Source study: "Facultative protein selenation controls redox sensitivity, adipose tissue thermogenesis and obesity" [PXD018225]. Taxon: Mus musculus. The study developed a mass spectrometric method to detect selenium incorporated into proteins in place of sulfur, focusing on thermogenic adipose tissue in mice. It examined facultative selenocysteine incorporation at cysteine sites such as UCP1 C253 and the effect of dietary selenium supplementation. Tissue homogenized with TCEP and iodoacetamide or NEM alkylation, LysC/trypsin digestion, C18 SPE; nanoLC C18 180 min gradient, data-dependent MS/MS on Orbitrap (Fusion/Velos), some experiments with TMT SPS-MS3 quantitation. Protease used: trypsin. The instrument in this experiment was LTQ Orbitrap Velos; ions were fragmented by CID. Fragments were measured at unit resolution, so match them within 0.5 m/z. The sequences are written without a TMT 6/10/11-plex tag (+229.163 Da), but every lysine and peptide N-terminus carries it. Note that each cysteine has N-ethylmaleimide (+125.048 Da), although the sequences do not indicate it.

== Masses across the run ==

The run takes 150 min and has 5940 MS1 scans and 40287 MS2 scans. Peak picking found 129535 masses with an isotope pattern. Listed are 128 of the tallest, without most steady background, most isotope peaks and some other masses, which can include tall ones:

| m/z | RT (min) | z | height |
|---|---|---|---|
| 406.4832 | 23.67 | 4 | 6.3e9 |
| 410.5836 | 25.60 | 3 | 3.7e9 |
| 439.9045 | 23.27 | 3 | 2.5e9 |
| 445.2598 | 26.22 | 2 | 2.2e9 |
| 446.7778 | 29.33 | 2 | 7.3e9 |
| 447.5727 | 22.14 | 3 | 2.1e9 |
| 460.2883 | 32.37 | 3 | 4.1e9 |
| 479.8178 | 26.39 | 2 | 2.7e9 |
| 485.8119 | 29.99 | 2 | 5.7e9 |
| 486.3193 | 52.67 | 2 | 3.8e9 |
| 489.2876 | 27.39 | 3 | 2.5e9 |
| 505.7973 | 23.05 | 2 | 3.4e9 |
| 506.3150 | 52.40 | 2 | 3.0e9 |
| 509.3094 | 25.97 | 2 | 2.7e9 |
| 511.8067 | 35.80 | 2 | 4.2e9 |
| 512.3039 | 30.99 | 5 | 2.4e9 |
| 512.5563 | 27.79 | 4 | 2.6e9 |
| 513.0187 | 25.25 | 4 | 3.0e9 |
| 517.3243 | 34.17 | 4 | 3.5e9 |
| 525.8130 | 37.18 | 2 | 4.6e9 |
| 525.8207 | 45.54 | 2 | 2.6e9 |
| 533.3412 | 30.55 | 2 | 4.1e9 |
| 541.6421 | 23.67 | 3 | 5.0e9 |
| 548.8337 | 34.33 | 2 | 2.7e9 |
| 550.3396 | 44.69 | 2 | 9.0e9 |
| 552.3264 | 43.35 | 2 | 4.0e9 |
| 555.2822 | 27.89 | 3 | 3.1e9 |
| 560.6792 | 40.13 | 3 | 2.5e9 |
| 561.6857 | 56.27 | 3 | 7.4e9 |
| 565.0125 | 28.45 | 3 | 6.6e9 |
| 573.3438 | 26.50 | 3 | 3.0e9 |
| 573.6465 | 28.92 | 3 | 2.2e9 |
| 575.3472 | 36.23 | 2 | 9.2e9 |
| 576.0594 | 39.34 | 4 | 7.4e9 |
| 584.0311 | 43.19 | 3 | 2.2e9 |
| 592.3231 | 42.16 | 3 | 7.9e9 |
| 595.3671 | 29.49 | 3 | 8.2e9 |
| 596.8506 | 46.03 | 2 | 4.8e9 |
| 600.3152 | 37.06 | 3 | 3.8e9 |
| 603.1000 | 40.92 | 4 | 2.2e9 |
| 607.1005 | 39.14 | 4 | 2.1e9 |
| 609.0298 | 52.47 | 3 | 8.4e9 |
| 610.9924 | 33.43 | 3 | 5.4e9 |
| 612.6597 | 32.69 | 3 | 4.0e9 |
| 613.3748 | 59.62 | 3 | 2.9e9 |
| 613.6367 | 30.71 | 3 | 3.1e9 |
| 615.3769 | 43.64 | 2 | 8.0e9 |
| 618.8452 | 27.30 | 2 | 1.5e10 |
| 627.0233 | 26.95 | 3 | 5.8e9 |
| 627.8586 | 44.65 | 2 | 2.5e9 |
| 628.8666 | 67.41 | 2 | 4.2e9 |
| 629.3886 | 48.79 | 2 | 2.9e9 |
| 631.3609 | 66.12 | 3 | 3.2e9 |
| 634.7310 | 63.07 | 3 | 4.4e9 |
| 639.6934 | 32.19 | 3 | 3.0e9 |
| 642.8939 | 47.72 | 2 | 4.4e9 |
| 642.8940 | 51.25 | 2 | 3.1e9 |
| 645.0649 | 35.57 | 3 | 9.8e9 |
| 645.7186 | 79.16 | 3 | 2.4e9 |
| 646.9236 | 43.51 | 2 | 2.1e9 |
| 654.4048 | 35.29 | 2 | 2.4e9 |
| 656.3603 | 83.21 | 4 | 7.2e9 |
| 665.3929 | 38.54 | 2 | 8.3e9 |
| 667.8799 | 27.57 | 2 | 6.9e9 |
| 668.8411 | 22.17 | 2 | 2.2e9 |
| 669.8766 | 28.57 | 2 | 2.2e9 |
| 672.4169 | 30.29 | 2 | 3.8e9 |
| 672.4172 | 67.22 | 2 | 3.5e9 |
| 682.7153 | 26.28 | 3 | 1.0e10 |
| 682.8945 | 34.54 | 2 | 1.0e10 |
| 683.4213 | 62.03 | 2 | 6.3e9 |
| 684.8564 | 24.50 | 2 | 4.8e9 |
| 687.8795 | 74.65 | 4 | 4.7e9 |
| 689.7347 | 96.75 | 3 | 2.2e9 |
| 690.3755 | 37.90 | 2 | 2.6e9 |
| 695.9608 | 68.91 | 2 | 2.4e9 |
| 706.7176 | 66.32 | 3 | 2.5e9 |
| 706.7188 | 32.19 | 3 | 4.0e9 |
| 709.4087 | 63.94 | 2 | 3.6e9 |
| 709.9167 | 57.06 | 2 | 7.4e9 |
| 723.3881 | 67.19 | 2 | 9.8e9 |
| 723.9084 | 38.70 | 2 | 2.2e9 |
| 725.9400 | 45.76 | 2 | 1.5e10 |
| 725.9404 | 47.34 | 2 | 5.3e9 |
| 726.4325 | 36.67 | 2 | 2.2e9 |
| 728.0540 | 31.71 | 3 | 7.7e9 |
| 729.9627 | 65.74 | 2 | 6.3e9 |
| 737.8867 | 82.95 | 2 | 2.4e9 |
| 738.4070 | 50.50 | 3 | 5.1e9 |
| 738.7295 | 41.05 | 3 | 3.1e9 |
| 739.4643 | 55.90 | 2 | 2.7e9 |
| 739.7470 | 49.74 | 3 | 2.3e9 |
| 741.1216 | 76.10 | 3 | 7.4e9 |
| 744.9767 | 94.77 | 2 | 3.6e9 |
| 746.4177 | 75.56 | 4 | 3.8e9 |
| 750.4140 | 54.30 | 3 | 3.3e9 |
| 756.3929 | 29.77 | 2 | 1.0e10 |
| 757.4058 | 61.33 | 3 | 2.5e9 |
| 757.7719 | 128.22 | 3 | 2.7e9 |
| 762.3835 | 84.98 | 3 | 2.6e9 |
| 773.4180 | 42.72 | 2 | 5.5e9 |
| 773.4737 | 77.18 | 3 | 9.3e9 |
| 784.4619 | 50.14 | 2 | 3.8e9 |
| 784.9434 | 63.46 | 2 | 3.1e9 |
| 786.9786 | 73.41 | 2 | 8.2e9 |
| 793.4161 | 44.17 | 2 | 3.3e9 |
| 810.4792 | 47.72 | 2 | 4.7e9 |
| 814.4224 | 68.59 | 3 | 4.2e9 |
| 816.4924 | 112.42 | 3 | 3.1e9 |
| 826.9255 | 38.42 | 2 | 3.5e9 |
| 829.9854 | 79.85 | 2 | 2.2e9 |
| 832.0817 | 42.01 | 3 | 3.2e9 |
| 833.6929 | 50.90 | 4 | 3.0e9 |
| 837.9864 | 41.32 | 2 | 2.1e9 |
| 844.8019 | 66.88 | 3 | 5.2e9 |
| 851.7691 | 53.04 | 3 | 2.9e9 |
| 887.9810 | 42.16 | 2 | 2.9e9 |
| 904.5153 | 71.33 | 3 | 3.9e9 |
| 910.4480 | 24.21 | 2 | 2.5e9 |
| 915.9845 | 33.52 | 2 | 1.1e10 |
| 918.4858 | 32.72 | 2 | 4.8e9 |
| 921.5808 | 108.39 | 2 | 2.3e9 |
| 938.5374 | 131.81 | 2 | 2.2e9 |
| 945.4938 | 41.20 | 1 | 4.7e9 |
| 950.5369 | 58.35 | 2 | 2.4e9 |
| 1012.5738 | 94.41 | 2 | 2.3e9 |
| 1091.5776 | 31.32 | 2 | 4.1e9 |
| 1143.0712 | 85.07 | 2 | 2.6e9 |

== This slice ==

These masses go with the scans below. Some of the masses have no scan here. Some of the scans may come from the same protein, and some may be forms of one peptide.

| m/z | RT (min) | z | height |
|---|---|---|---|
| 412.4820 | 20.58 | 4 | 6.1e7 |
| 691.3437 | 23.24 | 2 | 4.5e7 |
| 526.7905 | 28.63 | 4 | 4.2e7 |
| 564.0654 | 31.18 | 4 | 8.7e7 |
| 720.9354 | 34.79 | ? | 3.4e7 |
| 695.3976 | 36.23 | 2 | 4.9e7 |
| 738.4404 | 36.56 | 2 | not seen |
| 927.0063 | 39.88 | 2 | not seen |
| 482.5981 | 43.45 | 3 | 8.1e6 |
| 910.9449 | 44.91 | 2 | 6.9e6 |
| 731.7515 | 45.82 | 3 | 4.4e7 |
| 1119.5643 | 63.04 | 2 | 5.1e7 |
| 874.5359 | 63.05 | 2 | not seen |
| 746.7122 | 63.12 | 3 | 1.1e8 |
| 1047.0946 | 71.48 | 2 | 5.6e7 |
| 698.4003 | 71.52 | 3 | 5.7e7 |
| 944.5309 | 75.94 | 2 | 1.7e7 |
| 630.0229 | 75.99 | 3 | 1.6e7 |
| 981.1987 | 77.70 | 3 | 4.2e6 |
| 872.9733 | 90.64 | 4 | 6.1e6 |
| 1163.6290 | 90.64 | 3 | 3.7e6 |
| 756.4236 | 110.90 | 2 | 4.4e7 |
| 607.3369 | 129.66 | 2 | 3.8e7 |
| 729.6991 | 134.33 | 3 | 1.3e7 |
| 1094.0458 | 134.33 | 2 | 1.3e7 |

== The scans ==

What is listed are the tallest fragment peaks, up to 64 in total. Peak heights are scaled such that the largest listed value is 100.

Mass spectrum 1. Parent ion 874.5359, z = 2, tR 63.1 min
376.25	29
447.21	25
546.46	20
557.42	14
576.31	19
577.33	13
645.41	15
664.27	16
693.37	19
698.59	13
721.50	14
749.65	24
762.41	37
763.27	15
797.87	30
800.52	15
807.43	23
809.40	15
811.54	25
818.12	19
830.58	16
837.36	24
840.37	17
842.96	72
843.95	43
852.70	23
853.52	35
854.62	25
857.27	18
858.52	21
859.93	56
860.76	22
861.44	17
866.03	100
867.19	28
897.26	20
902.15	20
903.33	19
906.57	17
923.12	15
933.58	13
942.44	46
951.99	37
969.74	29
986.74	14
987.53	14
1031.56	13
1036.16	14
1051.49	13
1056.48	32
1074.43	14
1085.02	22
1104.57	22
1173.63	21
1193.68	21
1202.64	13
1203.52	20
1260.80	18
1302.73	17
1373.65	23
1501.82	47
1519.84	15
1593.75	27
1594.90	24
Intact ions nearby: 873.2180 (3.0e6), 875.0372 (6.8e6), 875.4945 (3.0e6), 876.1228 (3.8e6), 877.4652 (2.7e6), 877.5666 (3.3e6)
ID: TSASVSDIIVVAK
Posterior probability: 98%
Identified fragments:
376.25	29	y1+
447.21	25	y2+
546.46	20	y3+
557.42	14	?
576.31	19	b4+
577.33	13	?
645.41	15	y4+
664.27	16	?
693.37	19	?
698.59	13	?
721.50	14	?
749.65	24	?
762.41	37	b6+
763.27	15	b6+ 13C
797.87	30	?
800.52	15	?
807.43	23	?
809.40	15	?
811.54	25	?
818.12	19	?
830.58	16	?
837.36	24	?
840.37	17	?
842.96	72	?
843.95	43	?
852.70	23	?
853.52	35	?
854.62	25	?
857.27	18	?
858.52	21	?
859.93	56	?
860.76	22	?
861.44	17	?
866.03	100	?
867.19	28	?
897.26	20	?
902.15	20	?
903.33	19	?
906.57	17	?
923.12	15	?
933.58	13	?
942.44	46	?
951.99	37	?
969.74	29	?
986.74	14	y7+
987.53	14	?
1031.56	13	?
1036.16	14	?
1051.49	13	?
1056.48	32	?
1074.43	14	?
1085.02	22	?
1104.57	22	?
1173.63	21	?
1193.68	21	?
1202.64	13	b10+
1203.52	20	?
1260.80	18	?
1302.73	17	?
1373.65	23	?
1501.82	47	?
1519.84	15	?
1593.75	27	?
1594.90	24	?

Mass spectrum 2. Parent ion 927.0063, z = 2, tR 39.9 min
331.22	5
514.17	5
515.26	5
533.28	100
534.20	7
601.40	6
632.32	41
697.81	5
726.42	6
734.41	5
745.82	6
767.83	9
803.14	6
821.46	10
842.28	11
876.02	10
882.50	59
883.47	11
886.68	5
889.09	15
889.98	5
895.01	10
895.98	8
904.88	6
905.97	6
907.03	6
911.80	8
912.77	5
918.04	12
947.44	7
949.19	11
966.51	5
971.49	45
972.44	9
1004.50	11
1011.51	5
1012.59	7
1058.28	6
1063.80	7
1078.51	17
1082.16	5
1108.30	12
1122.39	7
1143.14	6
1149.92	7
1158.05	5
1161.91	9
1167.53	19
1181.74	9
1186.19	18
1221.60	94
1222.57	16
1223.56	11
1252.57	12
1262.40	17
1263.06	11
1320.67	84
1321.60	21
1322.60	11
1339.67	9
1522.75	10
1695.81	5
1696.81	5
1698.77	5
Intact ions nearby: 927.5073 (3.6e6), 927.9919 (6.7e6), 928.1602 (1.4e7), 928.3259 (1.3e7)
ID: TSDVPLEPLASPNQR
Posterior probability: 99%
Identified fragments:
331.22	5	b1+
514.17	5	y4+
515.26	5	?
533.28	100	b3+
534.20	7	b3+ 13C
601.40	6	y5+
632.32	41	b4+
697.81	5	?
726.42	6	?
734.41	5	?
745.82	6	?
767.83	9	?
803.14	6	?
821.46	10	?
842.28	11	b6+
876.02	10	?
882.50	59	y8+
883.47	11	y8+ 13C
886.68	5	?
889.09	15	?
889.98	5	?
895.01	10	?
895.98	8	?
904.88	6	?
905.97	6	?
907.03	6	?
911.80	8	?
912.77	5	?
918.04	12	precursor-H2O++
947.44	7	?
949.19	11	?
966.51	5	?
971.49	45	b7+
972.44	9	b7+ 13C
1004.50	11	?
1011.51	5	y9+
1012.59	7	?
1058.28	6	?
1063.80	7	?
1078.51	17	?
1082.16	5	?
1108.30	12	?
1122.39	7	?
1143.14	6	?
1149.92	7	?
1158.05	5	?
1161.91	9	?
1167.53	19	?
1181.74	9	b9+
1186.19	18	?
1221.60	94	y11+
1222.57	16	y11+ 13C
1223.56	11	?
1252.57	12	b10+
1262.40	17	?
1263.06	11	?
1320.67	84	y12+
1321.60	21	y12+ 13C
1322.60	11	?
1339.67	9	b11+
1522.75	10	y14+
1695.81	5	?
1696.81	5	?
1698.77	5	?

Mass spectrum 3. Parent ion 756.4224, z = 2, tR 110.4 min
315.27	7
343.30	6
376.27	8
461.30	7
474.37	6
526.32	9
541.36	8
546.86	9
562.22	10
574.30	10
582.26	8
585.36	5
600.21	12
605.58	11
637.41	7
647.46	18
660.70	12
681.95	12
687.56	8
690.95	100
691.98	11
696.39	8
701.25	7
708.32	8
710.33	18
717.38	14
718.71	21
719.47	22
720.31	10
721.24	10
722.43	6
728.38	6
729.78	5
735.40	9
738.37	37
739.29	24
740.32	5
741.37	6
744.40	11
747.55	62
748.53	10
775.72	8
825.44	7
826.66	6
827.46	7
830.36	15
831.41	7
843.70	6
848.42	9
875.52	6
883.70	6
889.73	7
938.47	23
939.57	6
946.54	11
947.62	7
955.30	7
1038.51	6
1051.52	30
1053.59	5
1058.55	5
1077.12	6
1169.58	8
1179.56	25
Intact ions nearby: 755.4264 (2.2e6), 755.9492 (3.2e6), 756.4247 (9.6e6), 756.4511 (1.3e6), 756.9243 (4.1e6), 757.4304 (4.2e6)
ID: MIYSTLLQNSI
Posterior probability: 98%
Identified fragments:
315.27	7	?
343.30	6	?
376.27	8	?
461.30	7	y4+
474.37	6	b2+
526.32	9	?
541.36	8	?
546.86	9	?
562.22	10	?
574.30	10	y5+
582.26	8	?
585.36	5	?
600.21	12	?
605.58	11	?
637.41	7	b3+
647.46	18	?
660.70	12	?
681.95	12	?
687.56	8	y6+
690.95	100	?
691.98	11	?
696.39	8	a4+
701.25	7	?
708.32	8	?
710.33	18	?
717.38	14	?
718.71	21	?
719.47	22	?
720.31	10	?
721.24	10	?
722.43	6	?
728.38	6	?
729.78	5	?
735.40	9	?
738.37	37	?
739.29	24	?
740.32	5	?
741.37	6	?
744.40	11	?
747.55	62	precursor-H2O++
748.53	10	?
775.72	8	?
825.44	7	b5+
826.66	6	?
827.46	7	?
830.36	15	?
831.41	7	?
843.70	6	?
848.42	9	?
875.52	6	y8+
883.70	6	?
889.73	7	?
938.47	23	b6+
939.57	6	b6+ 13C
946.54	11	?
947.62	7	?
955.30	7	?
1038.51	6	y9+
1051.52	30	b7+
1053.59	5	?
1058.55	5	?
1077.12	6	?
1169.58	8	?
1179.56	25	b8+

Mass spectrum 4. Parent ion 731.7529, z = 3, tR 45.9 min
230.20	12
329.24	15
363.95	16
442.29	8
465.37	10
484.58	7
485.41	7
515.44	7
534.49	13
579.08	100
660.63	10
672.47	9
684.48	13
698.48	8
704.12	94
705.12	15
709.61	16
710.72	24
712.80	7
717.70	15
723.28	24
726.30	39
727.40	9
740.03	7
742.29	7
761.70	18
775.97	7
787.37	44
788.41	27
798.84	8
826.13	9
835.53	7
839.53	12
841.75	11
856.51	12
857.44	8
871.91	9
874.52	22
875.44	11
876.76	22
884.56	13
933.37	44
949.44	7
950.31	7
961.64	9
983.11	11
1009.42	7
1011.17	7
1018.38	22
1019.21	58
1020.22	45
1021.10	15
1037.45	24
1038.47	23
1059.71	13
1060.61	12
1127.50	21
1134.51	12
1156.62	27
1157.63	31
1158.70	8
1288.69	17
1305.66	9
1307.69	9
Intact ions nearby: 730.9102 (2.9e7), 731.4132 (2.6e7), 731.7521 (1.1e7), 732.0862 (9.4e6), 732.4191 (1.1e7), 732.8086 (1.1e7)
ID: VITEDSYPGYIPKPR
Posterior probability: 99%
Identified fragments:
230.20	12	?
329.24	15	b1+
363.95	16	y4++
442.29	8	b2+
465.37	10	?
484.58	7	?
485.41	7	?
515.44	7	a3+
534.49	13	?
579.08	100	y8++
660.63	10	y9++
672.47	9	b4+
684.48	13	?
698.48	8	?
704.12	94	y10++
705.12	15	?
709.61	16	?
710.72	24	?
712.80	7	?
717.70	15	?
723.28	24	?
726.30	39	?
727.40	9	?
740.03	7	?
742.29	7	?
761.70	18	y11++
775.97	7	?
787.37	44	b5+
788.41	27	b5+ 13C
798.84	8	?
826.13	9	y12++
835.53	7	?
839.53	12	y5+
841.75	11	?
856.51	12	?
857.44	8	?
871.91	9	?
874.52	22	b6+
875.44	11	b6+ 13C
876.76	22	y13++
884.56	13	?
933.37	44	y14++
949.44	7	?
950.31	7	?
961.64	9	b13++
983.11	11	?
1009.42	7	?
1011.17	7	?
1018.38	22	?
1019.21	58	?
1020.22	45	?
1021.10	15	?
1037.45	24	b7+
1038.47	23	?
1059.71	13	y7+
1060.61	12	?
1127.50	21	?
1134.51	12	b8+
1156.62	27	y8+
1157.63	31	?
1158.70	8	?
1288.69	17	?
1305.66	9	?
1307.69	9	?

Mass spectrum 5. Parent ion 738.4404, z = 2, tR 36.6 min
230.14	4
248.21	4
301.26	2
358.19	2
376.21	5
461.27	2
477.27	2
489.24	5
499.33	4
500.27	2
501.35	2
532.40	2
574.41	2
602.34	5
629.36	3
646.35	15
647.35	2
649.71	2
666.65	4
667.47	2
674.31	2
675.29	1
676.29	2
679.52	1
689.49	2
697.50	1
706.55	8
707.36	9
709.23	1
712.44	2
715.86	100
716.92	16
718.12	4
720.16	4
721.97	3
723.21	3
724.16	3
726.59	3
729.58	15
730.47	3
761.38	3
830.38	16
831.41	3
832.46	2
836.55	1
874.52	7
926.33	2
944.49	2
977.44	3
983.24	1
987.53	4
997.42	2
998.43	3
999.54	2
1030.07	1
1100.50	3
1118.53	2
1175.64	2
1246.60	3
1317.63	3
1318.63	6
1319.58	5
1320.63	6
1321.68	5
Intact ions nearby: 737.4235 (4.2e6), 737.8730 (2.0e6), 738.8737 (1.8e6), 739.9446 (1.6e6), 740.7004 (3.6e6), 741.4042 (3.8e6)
ID: AGMIIDNGVK
Posterior probability: 99%
Identified fragments:
230.14	4	?
248.21	4	?
301.26	2	?
358.19	2	?
376.21	5	y1+
461.27	2	?
477.27	2	?
489.24	5	b3+
499.33	4	?
500.27	2	?
501.35	2	?
532.40	2	y3+
574.41	2	?
602.34	5	b4+
629.36	3	y4-NH3+
646.35	15	y4+
647.35	2	y4+ 13C
649.71	2	?
666.65	4	?
667.47	2	?
674.31	2	?
675.29	1	?
676.29	2	?
679.52	1	?
689.49	2	?
697.50	1	?
706.55	8	?
707.36	9	?
709.23	1	?
712.44	2	?
715.86	100	?
716.92	16	?
718.12	4	?
720.16	4	?
721.97	3	?
723.21	3	?
724.16	3	?
726.59	3	?
729.58	15	precursor-H2O++
730.47	3	?
761.38	3	y5+
830.38	16	b6+
831.41	3	b6+ 13C
832.46	2	?
836.55	1	?
874.52	7	y6+
926.33	2	?
944.49	2	b7+
977.44	3	?
983.24	1	?
987.53	4	y7+
997.42	2	?
998.43	3	?
999.54	2	?
1030.07	1	?
1100.50	3	b9+
1118.53	2	?
1175.64	2	y9+
1246.60	3	?
1317.63	3	?
1318.63	6	?
1319.58	5	?
1320.63	6	?
1321.68	5	?

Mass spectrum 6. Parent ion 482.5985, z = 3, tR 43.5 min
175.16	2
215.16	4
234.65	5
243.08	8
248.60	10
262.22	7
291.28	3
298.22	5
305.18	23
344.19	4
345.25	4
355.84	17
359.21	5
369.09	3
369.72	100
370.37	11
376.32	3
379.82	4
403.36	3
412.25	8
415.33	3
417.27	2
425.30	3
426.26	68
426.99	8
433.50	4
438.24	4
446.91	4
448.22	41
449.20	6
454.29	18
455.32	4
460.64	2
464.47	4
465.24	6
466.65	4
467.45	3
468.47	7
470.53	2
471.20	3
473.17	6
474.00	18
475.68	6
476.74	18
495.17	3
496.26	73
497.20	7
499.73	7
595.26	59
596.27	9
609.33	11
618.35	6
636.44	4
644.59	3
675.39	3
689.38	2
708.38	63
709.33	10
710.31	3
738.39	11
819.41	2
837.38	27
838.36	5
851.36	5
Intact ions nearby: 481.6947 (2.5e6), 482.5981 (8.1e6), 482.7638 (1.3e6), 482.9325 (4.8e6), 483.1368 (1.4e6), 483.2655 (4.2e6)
ID: EHLELFWSR
Posterior probability: 99%
Identified fragments:
175.16	2	y1+
215.16	4	?
234.65	5	?
243.08	8	?
248.60	10	b2++
262.22	7	y2+
291.28	3	?
298.22	5	y4++
305.18	23	b3++
344.19	4	?
345.25	4	?
355.84	17	?
359.21	5	b1+
369.09	3	?
369.72	100	b4++
370.37	11	?
376.32	3	?
379.82	4	?
403.36	3	?
412.25	8	?
415.33	3	?
417.27	2	?
425.30	3	?
426.26	68	b5++
426.99	8	?
433.50	4	?
438.24	4	?
446.91	4	?
448.22	41	y3+
449.20	6	y3+ 13C
454.29	18	?
455.32	4	?
460.64	2	?
464.47	4	?
465.24	6	?
466.65	4	?
467.45	3	?
468.47	7	?
470.53	2	?
471.20	3	?
473.17	6	?
474.00	18	?
475.68	6	?
476.74	18	precursor-H2O+++
495.17	3	?
496.26	73	b2+
497.20	7	b2+ 13C
499.73	7	b6++
595.26	59	y4+
596.27	9	y4+ 13C
609.33	11	b3+
618.35	6	?
636.44	4	b8++
644.59	3	?
675.39	3	?
689.38	2	?
708.38	63	y5+
709.33	10	y5+ 13C
710.31	3	?
738.39	11	b4+
819.41	2	?
837.38	27	y6+
838.36	5	y6+ 13C
851.36	5	?

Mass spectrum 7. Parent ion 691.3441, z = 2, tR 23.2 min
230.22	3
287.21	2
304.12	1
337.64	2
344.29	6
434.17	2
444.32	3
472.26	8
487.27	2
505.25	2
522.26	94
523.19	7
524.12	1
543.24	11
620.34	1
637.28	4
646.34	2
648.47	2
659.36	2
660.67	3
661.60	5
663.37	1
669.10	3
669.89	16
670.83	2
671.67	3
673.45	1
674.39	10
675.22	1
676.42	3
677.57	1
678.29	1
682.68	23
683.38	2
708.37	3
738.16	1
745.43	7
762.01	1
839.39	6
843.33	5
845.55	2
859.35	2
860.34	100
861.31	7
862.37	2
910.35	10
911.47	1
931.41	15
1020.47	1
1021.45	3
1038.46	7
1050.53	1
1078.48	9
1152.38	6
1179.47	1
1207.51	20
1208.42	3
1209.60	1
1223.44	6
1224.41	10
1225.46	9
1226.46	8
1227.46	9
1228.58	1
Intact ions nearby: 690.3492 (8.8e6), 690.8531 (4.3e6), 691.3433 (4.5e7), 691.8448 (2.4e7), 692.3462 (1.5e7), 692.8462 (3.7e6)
ID: NQAMADAFER
Posterior probability: 99%
Identified fragments:
230.22	3	?
287.21	2	?
304.12	1	y2+
337.64	2	?
344.29	6	b1+
434.17	2	y3-NH3+
444.32	3	a2+
472.26	8	b2+
487.27	2	?
505.25	2	y4-NH3+
522.26	94	y4+
523.19	7	y4+ 13C
524.12	1	?
543.24	11	b3+
620.34	1	?
637.28	4	y5+
646.34	2	?
648.47	2	?
659.36	2	?
660.67	3	?
661.60	5	?
663.37	1	?
669.10	3	?
669.89	16	?
670.83	2	?
671.67	3	?
673.45	1	?
674.39	10	b4+
675.22	1	b4+ 13C
676.42	3	?
677.57	1	?
678.29	1	?
682.68	23	?
683.38	2	?
708.37	3	y6+
738.16	1	?
745.43	7	b5+
762.01	1	?
839.39	6	y7+
843.33	5	b6-NH3+
845.55	2	?
859.35	2	?
860.34	100	b6+
861.31	7	b6+ 13C
862.37	2	?
910.35	10	y8+
911.47	1	y8+ 13C
931.41	15	b7+
1020.47	1	?
1021.45	3	y9-NH3+
1038.46	7	y9+
1050.53	1	?
1078.48	9	b8+
1152.38	6	?
1179.47	1	?
1207.51	20	b9+
1208.42	3	b9+ 13C
1209.60	1	?
1223.44	6	?
1224.41	10	?
1225.46	9	?
1226.46	8	?
1227.46	9	?
1228.58	1	?

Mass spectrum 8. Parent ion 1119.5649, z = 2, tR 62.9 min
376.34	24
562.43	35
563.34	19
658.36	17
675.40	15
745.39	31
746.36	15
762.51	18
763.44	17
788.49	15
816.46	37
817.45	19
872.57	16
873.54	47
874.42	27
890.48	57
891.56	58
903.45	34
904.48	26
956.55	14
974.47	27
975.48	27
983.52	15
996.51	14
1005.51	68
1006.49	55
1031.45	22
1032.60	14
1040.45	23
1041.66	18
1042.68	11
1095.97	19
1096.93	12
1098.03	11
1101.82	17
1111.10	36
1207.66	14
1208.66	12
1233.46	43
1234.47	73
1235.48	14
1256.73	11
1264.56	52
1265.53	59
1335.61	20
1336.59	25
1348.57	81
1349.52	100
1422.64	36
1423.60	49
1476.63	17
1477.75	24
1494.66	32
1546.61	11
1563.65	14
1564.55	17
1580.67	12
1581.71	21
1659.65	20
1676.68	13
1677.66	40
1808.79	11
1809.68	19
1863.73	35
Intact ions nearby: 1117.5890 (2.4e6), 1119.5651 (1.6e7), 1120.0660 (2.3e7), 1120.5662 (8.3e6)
ID: SLCSASAGSDDQSLWK
Posterior probability: 99%
Identified fragments:
376.34	24	y1+
562.43	35	y2+
563.34	19	?
658.36	17	b3+
675.40	15	y3+
745.39	31	b4+
746.36	15	b4+ 13C
762.51	18	y4+
763.44	17	?
788.49	15	a5+
816.46	37	b5+
817.45	19	b5+ 13C
872.57	16	y5-H2O+
873.54	47	?
874.42	27	?
890.48	57	y5+
891.56	58	?
903.45	34	b6+
904.48	26	?
956.55	14	b7-H2O+
974.47	27	b7+
975.48	27	?
983.52	15	?
996.51	14	?
1005.51	68	y6+
1006.49	55	y6+ 13C
1031.45	22	b8+
1032.60	14	b8+ 13C
1040.45	23	?
1041.66	18	?
1042.68	11	?
1095.97	19	?
1096.93	12	?
1098.03	11	?
1101.82	17	?
1111.10	36	?
1207.66	14	y8+
1208.66	12	y8+ 13C
1233.46	43	b10+
1234.47	73	?
1235.48	14	?
1256.73	11	?
1264.56	52	y9+
1265.53	59	?
1335.61	20	y10+
1336.59	25	?
1348.57	81	b11+
1349.52	100	?
1422.64	36	y11+
1423.60	49	?
1476.63	17	b12+
1477.75	24	?
1494.66	32	?
1546.61	11	b13-NH3+
1563.65	14	b13+
1564.55	17	?
1580.67	12	y13+
1581.71	21	?
1659.65	20	b14-NH3+
1676.68	13	b14+
1677.66	40	?
1808.79	11	y14+
1809.68	19	?
1863.73	35	?

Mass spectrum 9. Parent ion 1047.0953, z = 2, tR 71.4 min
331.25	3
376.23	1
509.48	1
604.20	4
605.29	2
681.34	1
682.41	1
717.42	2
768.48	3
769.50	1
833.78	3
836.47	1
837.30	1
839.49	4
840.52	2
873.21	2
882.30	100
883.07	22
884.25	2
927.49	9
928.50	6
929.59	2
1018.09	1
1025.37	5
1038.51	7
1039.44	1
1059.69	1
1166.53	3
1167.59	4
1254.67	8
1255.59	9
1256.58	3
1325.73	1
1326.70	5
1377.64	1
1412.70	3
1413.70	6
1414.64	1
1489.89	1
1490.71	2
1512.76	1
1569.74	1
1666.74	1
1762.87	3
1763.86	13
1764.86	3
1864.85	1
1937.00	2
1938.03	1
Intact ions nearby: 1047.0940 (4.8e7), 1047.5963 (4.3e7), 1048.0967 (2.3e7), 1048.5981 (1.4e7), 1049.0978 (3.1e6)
ID: TPPGVSAPTEPLLCK
Posterior probability: 99%
Identified fragments:
331.25	3	b1+
376.23	1	y1+
509.48	1	?
604.20	4	y2+
605.29	2	y2+ 13C
681.34	1	?
682.41	1	?
717.42	2	y3+
768.48	3	b6+
769.50	1	b6+ 13C
833.78	3	y13++
836.47	1	?
837.30	1	?
839.49	4	b7+
840.52	2	b7+ 13C
873.21	2	?
882.30	100	y14++
883.07	22	?
884.25	2	?
927.49	9	y5+
928.50	6	y5+ 13C
929.59	2	?
1018.09	1	?
1025.37	5	?
1038.51	7	?
1039.44	1	?
1059.69	1	?
1166.53	3	b10+
1167.59	4	?
1254.67	8	y8+
1255.59	9	?
1256.58	3	?
1325.73	1	?
1326.70	5	?
1377.64	1	?
1412.70	3	y10+
1413.70	6	?
1414.64	1	?
1489.89	1	b13+
1490.71	2	?
1512.76	1	?
1569.74	1	?
1666.74	1	?
1762.87	3	y14+
1763.86	13	?
1764.86	3	?
1864.85	1	?
1937.00	2	?
1938.03	1	?

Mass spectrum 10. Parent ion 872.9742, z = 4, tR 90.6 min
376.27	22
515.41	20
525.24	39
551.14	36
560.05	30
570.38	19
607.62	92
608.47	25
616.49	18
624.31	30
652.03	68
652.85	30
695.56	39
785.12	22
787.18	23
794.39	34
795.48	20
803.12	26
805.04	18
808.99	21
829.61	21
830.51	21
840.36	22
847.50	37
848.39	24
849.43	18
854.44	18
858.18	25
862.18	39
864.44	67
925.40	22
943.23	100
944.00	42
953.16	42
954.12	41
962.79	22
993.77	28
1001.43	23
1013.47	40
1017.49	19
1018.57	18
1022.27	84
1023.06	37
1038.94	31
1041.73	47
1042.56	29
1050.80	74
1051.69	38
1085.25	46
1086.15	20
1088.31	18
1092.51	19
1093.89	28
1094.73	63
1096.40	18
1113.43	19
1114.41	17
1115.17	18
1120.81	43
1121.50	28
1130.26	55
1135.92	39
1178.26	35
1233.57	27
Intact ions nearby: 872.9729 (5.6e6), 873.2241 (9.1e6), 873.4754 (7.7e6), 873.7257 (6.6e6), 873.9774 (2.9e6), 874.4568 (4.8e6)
ID: FADNGIGLTLASGGTFPYDDGSKQEIK
Posterior probability: 90%
Identified fragments:
376.27	22	y1+
515.41	20	?
525.24	39	?
551.14	36	?
560.05	30	?
570.38	19	?
607.62	92	?
608.47	25	?
616.49	18	?
624.31	30	?
652.03	68	?
652.85	30	?
695.56	39	?
785.12	22	?
787.18	23	?
794.39	34	?
795.48	20	?
803.12	26	b15++
805.04	18	?
808.99	21	?
829.61	21	?
830.51	21	?
840.36	22	?
847.50	37	b6+
848.39	24	b6+ 13C
849.43	18	?
854.44	18	?
858.18	25	?
862.18	39	?
864.44	67	?
925.40	22	b17++
943.23	100	y12++
944.00	42	?
953.16	42	?
954.12	41	?
962.79	22	?
993.77	28	y13++
1001.43	23	?
1013.47	40	?
1017.49	19	b8+
1018.57	18	?
1022.27	84	y14++
1023.06	37	?
1038.94	31	?
1041.73	47	?
1042.56	29	?
1050.80	74	y15++
1051.69	38	?
1085.25	46	?
1086.15	20	?
1088.31	18	?
1092.51	19	?
1093.89	28	?
1094.73	63	?
1096.40	18	?
1113.43	19	?
1114.41	17	?
1115.17	18	?
1120.81	43	?
1121.50	28	b20++
1130.26	55	?
1135.92	39	?
1178.26	35	?
1233.57	27	?

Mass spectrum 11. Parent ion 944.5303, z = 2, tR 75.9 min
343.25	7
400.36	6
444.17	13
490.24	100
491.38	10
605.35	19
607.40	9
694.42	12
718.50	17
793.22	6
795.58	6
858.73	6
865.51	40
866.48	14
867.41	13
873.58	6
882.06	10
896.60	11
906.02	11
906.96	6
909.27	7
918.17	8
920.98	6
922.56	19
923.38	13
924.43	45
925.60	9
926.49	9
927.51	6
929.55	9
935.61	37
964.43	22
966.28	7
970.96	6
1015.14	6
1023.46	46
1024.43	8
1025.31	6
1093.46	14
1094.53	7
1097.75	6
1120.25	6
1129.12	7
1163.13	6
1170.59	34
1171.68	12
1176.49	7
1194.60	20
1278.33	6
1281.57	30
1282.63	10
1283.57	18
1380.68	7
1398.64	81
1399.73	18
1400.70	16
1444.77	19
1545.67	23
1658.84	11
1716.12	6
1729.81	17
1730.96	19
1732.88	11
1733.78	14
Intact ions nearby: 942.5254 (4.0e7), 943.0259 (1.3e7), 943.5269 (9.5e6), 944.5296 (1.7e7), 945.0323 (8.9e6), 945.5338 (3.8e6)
ID: LTYSTEVFLDGGK
Posterior probability: 99%
Identified fragments:
343.25	7	b1+
400.36	6	?
444.17	13	b2+
490.24	100	y3+
491.38	10	y3+ 13C
605.35	19	y4+
607.40	9	b3+
694.42	12	b4+
718.50	17	y5+
793.22	6	?
795.58	6	b5+
858.73	6	?
865.51	40	y6+
866.48	14	y6+ 13C
867.41	13	?
873.58	6	?
882.06	10	?
896.60	11	?
906.02	11	?
906.96	6	?
909.27	7	?
918.17	8	?
920.98	6	?
922.56	19	?
923.38	13	?
924.43	45	b6+
925.60	9	b6+ 13C
926.49	9	?
927.51	6	?
929.55	9	?
935.61	37	precursor-H2O++
964.43	22	y7+
966.28	7	?
970.96	6	?
1015.14	6	?
1023.46	46	b7+
1024.43	8	b7+ 13C
1025.31	6	?
1093.46	14	y8+
1094.53	7	y8+ 13C
1097.75	6	?
1120.25	6	?
1129.12	7	?
1163.13	6	?
1170.59	34	b8+
1171.68	12	b8+ 13C
1176.49	7	y9-H2O+
1194.60	20	y9+
1278.33	6	?
1281.57	30	y10+
1282.63	10	y10+ 13C
1283.57	18	b9+
1380.68	7	b10-H2O+
1398.64	81	b10+
1399.73	18	b10+ 13C
1400.70	16	?
1444.77	19	y11+
1545.67	23	y12+
1658.84	11	?
1716.12	6	?
1729.81	17	?
1730.96	19	?
1732.88	11	?
1733.78	14	?

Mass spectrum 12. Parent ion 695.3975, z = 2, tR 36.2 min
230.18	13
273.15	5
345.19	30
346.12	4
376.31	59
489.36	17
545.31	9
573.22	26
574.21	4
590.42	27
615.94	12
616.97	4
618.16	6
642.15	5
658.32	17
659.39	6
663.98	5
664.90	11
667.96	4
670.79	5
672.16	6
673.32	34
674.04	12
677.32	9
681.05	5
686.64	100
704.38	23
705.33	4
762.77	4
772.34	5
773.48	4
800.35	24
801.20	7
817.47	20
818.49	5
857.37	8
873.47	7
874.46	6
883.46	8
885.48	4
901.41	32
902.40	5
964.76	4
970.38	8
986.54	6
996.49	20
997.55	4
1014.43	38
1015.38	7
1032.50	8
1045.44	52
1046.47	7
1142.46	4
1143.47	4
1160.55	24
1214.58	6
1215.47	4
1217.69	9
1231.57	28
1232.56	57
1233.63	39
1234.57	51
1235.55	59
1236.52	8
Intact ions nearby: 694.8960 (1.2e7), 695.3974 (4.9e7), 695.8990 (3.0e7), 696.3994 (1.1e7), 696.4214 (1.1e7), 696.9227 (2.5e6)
ID: DCINTIK
Posterior probability: 99%
Identified fragments:
230.18	13	?
273.15	5	?
345.19	30	b1+
346.12	4	?
376.31	59	y1+
489.36	17	y2+
545.31	9	a2+
573.22	26	b2+
574.21	4	b2+ 13C
590.42	27	y3+
615.94	12	?
616.97	4	?
618.16	6	?
642.15	5	?
658.32	17	a3+
659.39	6	?
663.98	5	?
664.90	11	?
667.96	4	?
670.79	5	?
672.16	6	?
673.32	34	?
674.04	12	?
677.32	9	?
681.05	5	?
686.64	100	precursor-H2O++
704.38	23	y4+
705.33	4	y4+ 13C
762.77	4	?
772.34	5	a4+
773.48	4	?
800.35	24	b4+
801.20	7	b4+ 13C
817.47	20	y5+
818.49	5	y5+ 13C
857.37	8	?
873.47	7	a5+
874.46	6	?
883.46	8	b5-H2O+
885.48	4	?
901.41	32	b5+
902.40	5	b5+ 13C
964.76	4	?
970.38	8	?
986.54	6	a6+
996.49	20	b6-H2O+
997.55	4	?
1014.43	38	b6+
1015.38	7	b6+ 13C
1032.50	8	?
1045.44	52	y6+
1046.47	7	y6+ 13C
1142.46	4	?
1143.47	4	?
1160.55	24	?
1214.58	6	?
1215.47	4	?
1217.69	9	?
1231.57	28	?
1232.56	57	?
1233.63	39	?
1234.57	51	?
1235.55	59	?
1236.52	8	?

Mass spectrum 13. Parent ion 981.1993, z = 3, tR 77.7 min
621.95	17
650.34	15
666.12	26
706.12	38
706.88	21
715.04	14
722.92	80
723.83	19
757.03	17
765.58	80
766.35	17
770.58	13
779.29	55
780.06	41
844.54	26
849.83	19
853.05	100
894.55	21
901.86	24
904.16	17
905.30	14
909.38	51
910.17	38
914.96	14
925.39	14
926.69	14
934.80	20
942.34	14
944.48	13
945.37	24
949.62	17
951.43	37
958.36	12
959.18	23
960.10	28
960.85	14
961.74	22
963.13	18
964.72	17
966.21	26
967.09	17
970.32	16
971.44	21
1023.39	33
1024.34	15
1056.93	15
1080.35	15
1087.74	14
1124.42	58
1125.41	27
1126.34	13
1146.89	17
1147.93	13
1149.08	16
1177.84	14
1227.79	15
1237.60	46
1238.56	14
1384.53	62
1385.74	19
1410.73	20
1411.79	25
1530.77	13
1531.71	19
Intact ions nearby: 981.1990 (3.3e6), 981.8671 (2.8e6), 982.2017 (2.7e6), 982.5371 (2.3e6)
ID: KSVNESLNNLFITEEDYQALR
Posterior probability: 99%
Identified fragments:
621.95	17	?
650.34	15	y5+
666.12	26	b8++
706.12	38	?
706.88	21	?
715.04	14	?
722.92	80	b9++
723.83	19	?
757.03	17	?
765.58	80	y6+
766.35	17	?
770.58	13	b10-H2O++
779.29	55	b10++
780.06	41	?
844.54	26	?
849.83	19	?
853.05	100	b11++
894.55	21	y7+
901.86	24	?
904.16	17	?
905.30	14	?
909.38	51	b12++
910.17	38	?
914.96	14	?
925.39	14	?
926.69	14	?
934.80	20	?
942.34	14	?
944.48	13	?
945.37	24	?
949.62	17	?
951.43	37	?
958.36	12	?
959.18	23	?
960.10	28	b13++
960.85	14	?
961.74	22	?
963.13	18	?
964.72	17	?
966.21	26	?
967.09	17	?
970.32	16	?
971.44	21	?
1023.39	33	y8+
1024.34	15	y8+ 13C
1056.93	15	?
1080.35	15	?
1087.74	14	?
1124.42	58	y9+
1125.41	27	y9+ 13C
1126.34	13	?
1146.89	17	b16++
1147.93	13	?
1149.08	16	?
1177.84	14	?
1227.79	15	?
1237.60	46	y10+
1238.56	14	y10+ 13C
1384.53	62	y11+ or b20++
1385.74	19	?
1410.73	20	?
1411.79	25	?
1530.77	13	?
1531.71	19	?

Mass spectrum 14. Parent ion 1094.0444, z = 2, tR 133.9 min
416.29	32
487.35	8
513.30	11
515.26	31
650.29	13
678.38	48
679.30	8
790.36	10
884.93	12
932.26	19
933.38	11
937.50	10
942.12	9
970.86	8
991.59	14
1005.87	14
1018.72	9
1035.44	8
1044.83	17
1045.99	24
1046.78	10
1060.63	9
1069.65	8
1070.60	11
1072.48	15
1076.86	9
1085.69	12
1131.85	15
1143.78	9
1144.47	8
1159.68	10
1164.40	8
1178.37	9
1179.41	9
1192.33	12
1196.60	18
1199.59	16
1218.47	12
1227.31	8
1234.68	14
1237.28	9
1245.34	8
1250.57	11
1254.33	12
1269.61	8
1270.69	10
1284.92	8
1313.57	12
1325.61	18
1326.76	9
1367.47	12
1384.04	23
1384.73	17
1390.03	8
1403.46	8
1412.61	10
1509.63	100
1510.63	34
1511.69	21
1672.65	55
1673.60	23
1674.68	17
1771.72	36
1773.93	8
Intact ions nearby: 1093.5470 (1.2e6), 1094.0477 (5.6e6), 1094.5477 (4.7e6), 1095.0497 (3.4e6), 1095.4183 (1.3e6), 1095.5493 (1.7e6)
ID: WVYPSEQMFWNAMLR
Posterior probability: 99%
Identified fragments:
416.29	32	b1+
487.35	8	a2+
513.30	11	?
515.26	31	b2+
650.29	13	a3+
678.38	48	b3+
679.30	8	b3+ 13C
790.36	10	y6+
884.93	12	?
932.26	19	?
933.38	11	?
937.50	10	y7+
942.12	9	?
970.86	8	?
991.59	14	b6+
1005.87	14	?
1018.72	9	?
1035.44	8	?
1044.83	17	?
1045.99	24	?
1046.78	10	?
1060.63	9	?
1069.65	8	?
1070.60	11	?
1072.48	15	?
1076.86	9	?
1085.69	12	?
1131.85	15	?
1143.78	9	?
1144.47	8	?
1159.68	10	?
1164.40	8	?
1178.37	9	?
1179.41	9	?
1192.33	12	?
1196.60	18	y9+
1199.59	16	?
1218.47	12	?
1227.31	8	?
1234.68	14	?
1237.28	9	?
1245.34	8	?
1250.57	11	b8+
1254.33	12	?
1269.61	8	?
1270.69	10	?
1284.92	8	?
1313.57	12	?
1325.61	18	y10+
1326.76	9	y10+ 13C
1367.47	12	?
1384.04	23	?
1384.73	17	?
1390.03	8	?
1403.46	8	?
1412.61	10	y11+
1509.63	100	y12+
1510.63	34	y12+ 13C
1511.69	21	?
1672.65	55	y13+
1673.60	23	y13+ 13C
1674.68	17	?
1771.72	36	y14+
1773.93	8	?

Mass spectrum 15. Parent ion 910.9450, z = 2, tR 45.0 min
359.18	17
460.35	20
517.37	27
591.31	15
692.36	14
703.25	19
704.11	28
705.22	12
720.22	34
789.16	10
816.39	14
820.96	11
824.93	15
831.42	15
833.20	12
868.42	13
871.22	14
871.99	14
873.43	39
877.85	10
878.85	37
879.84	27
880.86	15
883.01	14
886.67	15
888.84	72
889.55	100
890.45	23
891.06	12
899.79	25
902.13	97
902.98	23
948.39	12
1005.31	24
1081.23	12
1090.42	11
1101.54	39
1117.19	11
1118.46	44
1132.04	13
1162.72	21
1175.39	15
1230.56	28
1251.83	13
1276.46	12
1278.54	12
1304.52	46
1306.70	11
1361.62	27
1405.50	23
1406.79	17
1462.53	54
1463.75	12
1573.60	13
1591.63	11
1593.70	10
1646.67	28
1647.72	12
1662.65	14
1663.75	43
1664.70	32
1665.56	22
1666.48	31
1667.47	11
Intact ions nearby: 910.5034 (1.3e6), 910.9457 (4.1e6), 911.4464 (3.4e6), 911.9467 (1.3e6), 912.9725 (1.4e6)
ID: ETMECGLGETLQR
Posterior probability: 99%
Identified fragments:
359.18	17	b1+
460.35	20	b2+
517.37	27	y4+
591.31	15	b3+
692.36	14	a4+
703.25	19	y6+
704.11	28	?
705.22	12	?
720.22	34	b4+
789.16	10	?
816.39	14	y7+
820.96	11	?
824.93	15	?
831.42	15	?
833.20	12	?
868.42	13	?
871.22	14	?
871.99	14	?
873.43	39	y8+
877.85	10	?
878.85	37	?
879.84	27	?
880.86	15	?
883.01	14	?
886.67	15	?
888.84	72	?
889.55	100	?
890.45	23	?
891.06	12	?
899.79	25	?
902.13	97	precursor-H2O++
902.98	23	?
948.39	12	b5+
1005.31	24	b6+
1081.23	12	?
1090.42	11	a7+
1101.54	39	y9+
1117.19	11	?
1118.46	44	b7+
1132.04	13	?
1162.72	21	?
1175.39	15	b8+
1230.56	28	y10+
1251.83	13	?
1276.46	12	?
1278.54	12	?
1304.52	46	b9+
1306.70	11	?
1361.62	27	y11+
1405.50	23	b10+
1406.79	17	?
1462.53	54	y12+
1463.75	12	?
1573.60	13	?
1591.63	11	?
1593.70	10	?
1646.67	28	b12+
1647.72	12	b12+ 13C
1662.65	14	?
1663.75	43	?
1664.70	32	?
1665.56	22	?
1666.48	31	?
1667.47	11	?

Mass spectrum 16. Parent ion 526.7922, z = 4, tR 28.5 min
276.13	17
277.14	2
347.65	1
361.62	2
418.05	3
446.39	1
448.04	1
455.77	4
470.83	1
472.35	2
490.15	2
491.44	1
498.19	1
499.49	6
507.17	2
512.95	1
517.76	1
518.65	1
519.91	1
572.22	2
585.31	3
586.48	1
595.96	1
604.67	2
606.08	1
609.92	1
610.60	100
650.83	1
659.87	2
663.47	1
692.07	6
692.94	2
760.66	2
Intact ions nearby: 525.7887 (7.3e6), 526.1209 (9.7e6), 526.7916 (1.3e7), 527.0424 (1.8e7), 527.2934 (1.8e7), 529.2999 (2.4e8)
ID: NQLHGDKLMAFDTR
Posterior probability: 99%
Identified fragments:
276.13	17	y2+
277.14	2	?
347.65	1	?
361.62	2	?
418.05	3	?
446.39	1	?
448.04	1	?
455.77	4	?
470.83	1	?
472.35	2	?
490.15	2	?
491.44	1	?
498.19	1	?
499.49	6	b9+++
507.17	2	?
512.95	1	?
517.76	1	?
518.65	1	?
519.91	1	?
572.22	2	?
585.31	3	b3+
586.48	1	b3+ 13C
595.96	1	?
604.67	2	?
606.08	1	?
609.92	1	?
610.60	100	b12+++
650.83	1	?
659.87	2	?
663.47	1	?
692.07	6	y10++
692.94	2	?
760.66	2	y11++

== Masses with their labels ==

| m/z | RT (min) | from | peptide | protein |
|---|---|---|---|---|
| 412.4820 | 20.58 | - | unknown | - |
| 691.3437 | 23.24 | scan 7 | NQAMADAFER | Abca7 |
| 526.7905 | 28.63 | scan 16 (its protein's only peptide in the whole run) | NQLHGDKLMAFDTR | Gna13 (rests on one peptide) |
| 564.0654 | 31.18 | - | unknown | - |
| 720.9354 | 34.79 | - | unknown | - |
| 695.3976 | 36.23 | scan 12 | DCINTIK | Slc25a46 |
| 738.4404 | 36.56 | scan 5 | AGMIIDNGVK | Cemip |
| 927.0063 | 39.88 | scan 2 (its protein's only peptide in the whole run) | TSDVPLEPLASPNQR | Fam171a1 (rests on one peptide) |
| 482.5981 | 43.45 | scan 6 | EHLELFWSR | Cltc |
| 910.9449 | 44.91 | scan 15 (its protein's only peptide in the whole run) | ETMECGLGETLQR | Bloc1s5 (rests on one peptide) |
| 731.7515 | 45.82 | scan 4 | VITEDSYPGYIPKPR | Cemip |
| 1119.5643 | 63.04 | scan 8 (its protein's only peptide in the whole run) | SLCSASAGSDDQSLWK | Stim1 (rests on one peptide) |
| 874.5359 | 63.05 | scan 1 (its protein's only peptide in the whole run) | TSASVSDIIVVAK | Tmem98 (rests on one peptide) |
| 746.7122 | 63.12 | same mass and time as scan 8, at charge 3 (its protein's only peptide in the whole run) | SLCSASAGSDDQSLWK | Stim1 (rests on one peptide) |
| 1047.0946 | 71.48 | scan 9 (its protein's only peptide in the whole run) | TPPGVSAPTEPLLCK | Rbms1 (rests on one peptide) |
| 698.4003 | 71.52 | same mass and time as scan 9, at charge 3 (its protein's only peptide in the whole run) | TPPGVSAPTEPLLCK | Rbms1 (rests on one peptide) |
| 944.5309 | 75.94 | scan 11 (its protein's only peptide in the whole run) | LTYSTEVFLDGGK | Mttp (rests on one peptide) |
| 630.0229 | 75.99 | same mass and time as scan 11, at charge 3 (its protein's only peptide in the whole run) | LTYSTEVFLDGGK | Mttp (rests on one peptide) |
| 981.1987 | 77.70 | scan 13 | KSVNESLNNLFITEEDYQALR | Cltc |
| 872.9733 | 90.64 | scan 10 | FADNGIGLTLASGGTFPYDDGSKQEIK | Cemip |
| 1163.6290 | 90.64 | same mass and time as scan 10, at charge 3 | FADNGIGLTLASGGTFPYDDGSKQEIK | Cemip |
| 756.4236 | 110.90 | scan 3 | MIYSTLLQNSI | Slc25a46 |
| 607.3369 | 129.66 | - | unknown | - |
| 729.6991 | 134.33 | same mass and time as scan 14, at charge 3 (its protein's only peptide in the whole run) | WVYPSEQMFWNAMLR | Hccs (rests on one peptide) |
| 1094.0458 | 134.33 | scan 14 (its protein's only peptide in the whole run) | WVYPSEQMFWNAMLR | Hccs (rests on one peptide) |

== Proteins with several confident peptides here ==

- Scans 3 and 12: 2 peptides of Mitochondrial outer membrane protein SLC25A46 (Slc25a46, Q9CQS4). These scans cover residues 371-377 and 408-418 of its 418 residues.
- Scans 4, 5 and 10: 3 peptides of Cell migration-inducing and hyaluronan-binding protein (Cemip, Q8BI06). These scans cover residues 650-664, 735-744 and 808-834 of its 1361 residues.
- Scans 6 and 13: 2 peptides of Clathrin heavy chain 1 (Cltc, Q68FD5). These scans cover residues 1334-1342 and 1461-1481 of its 1675 residues.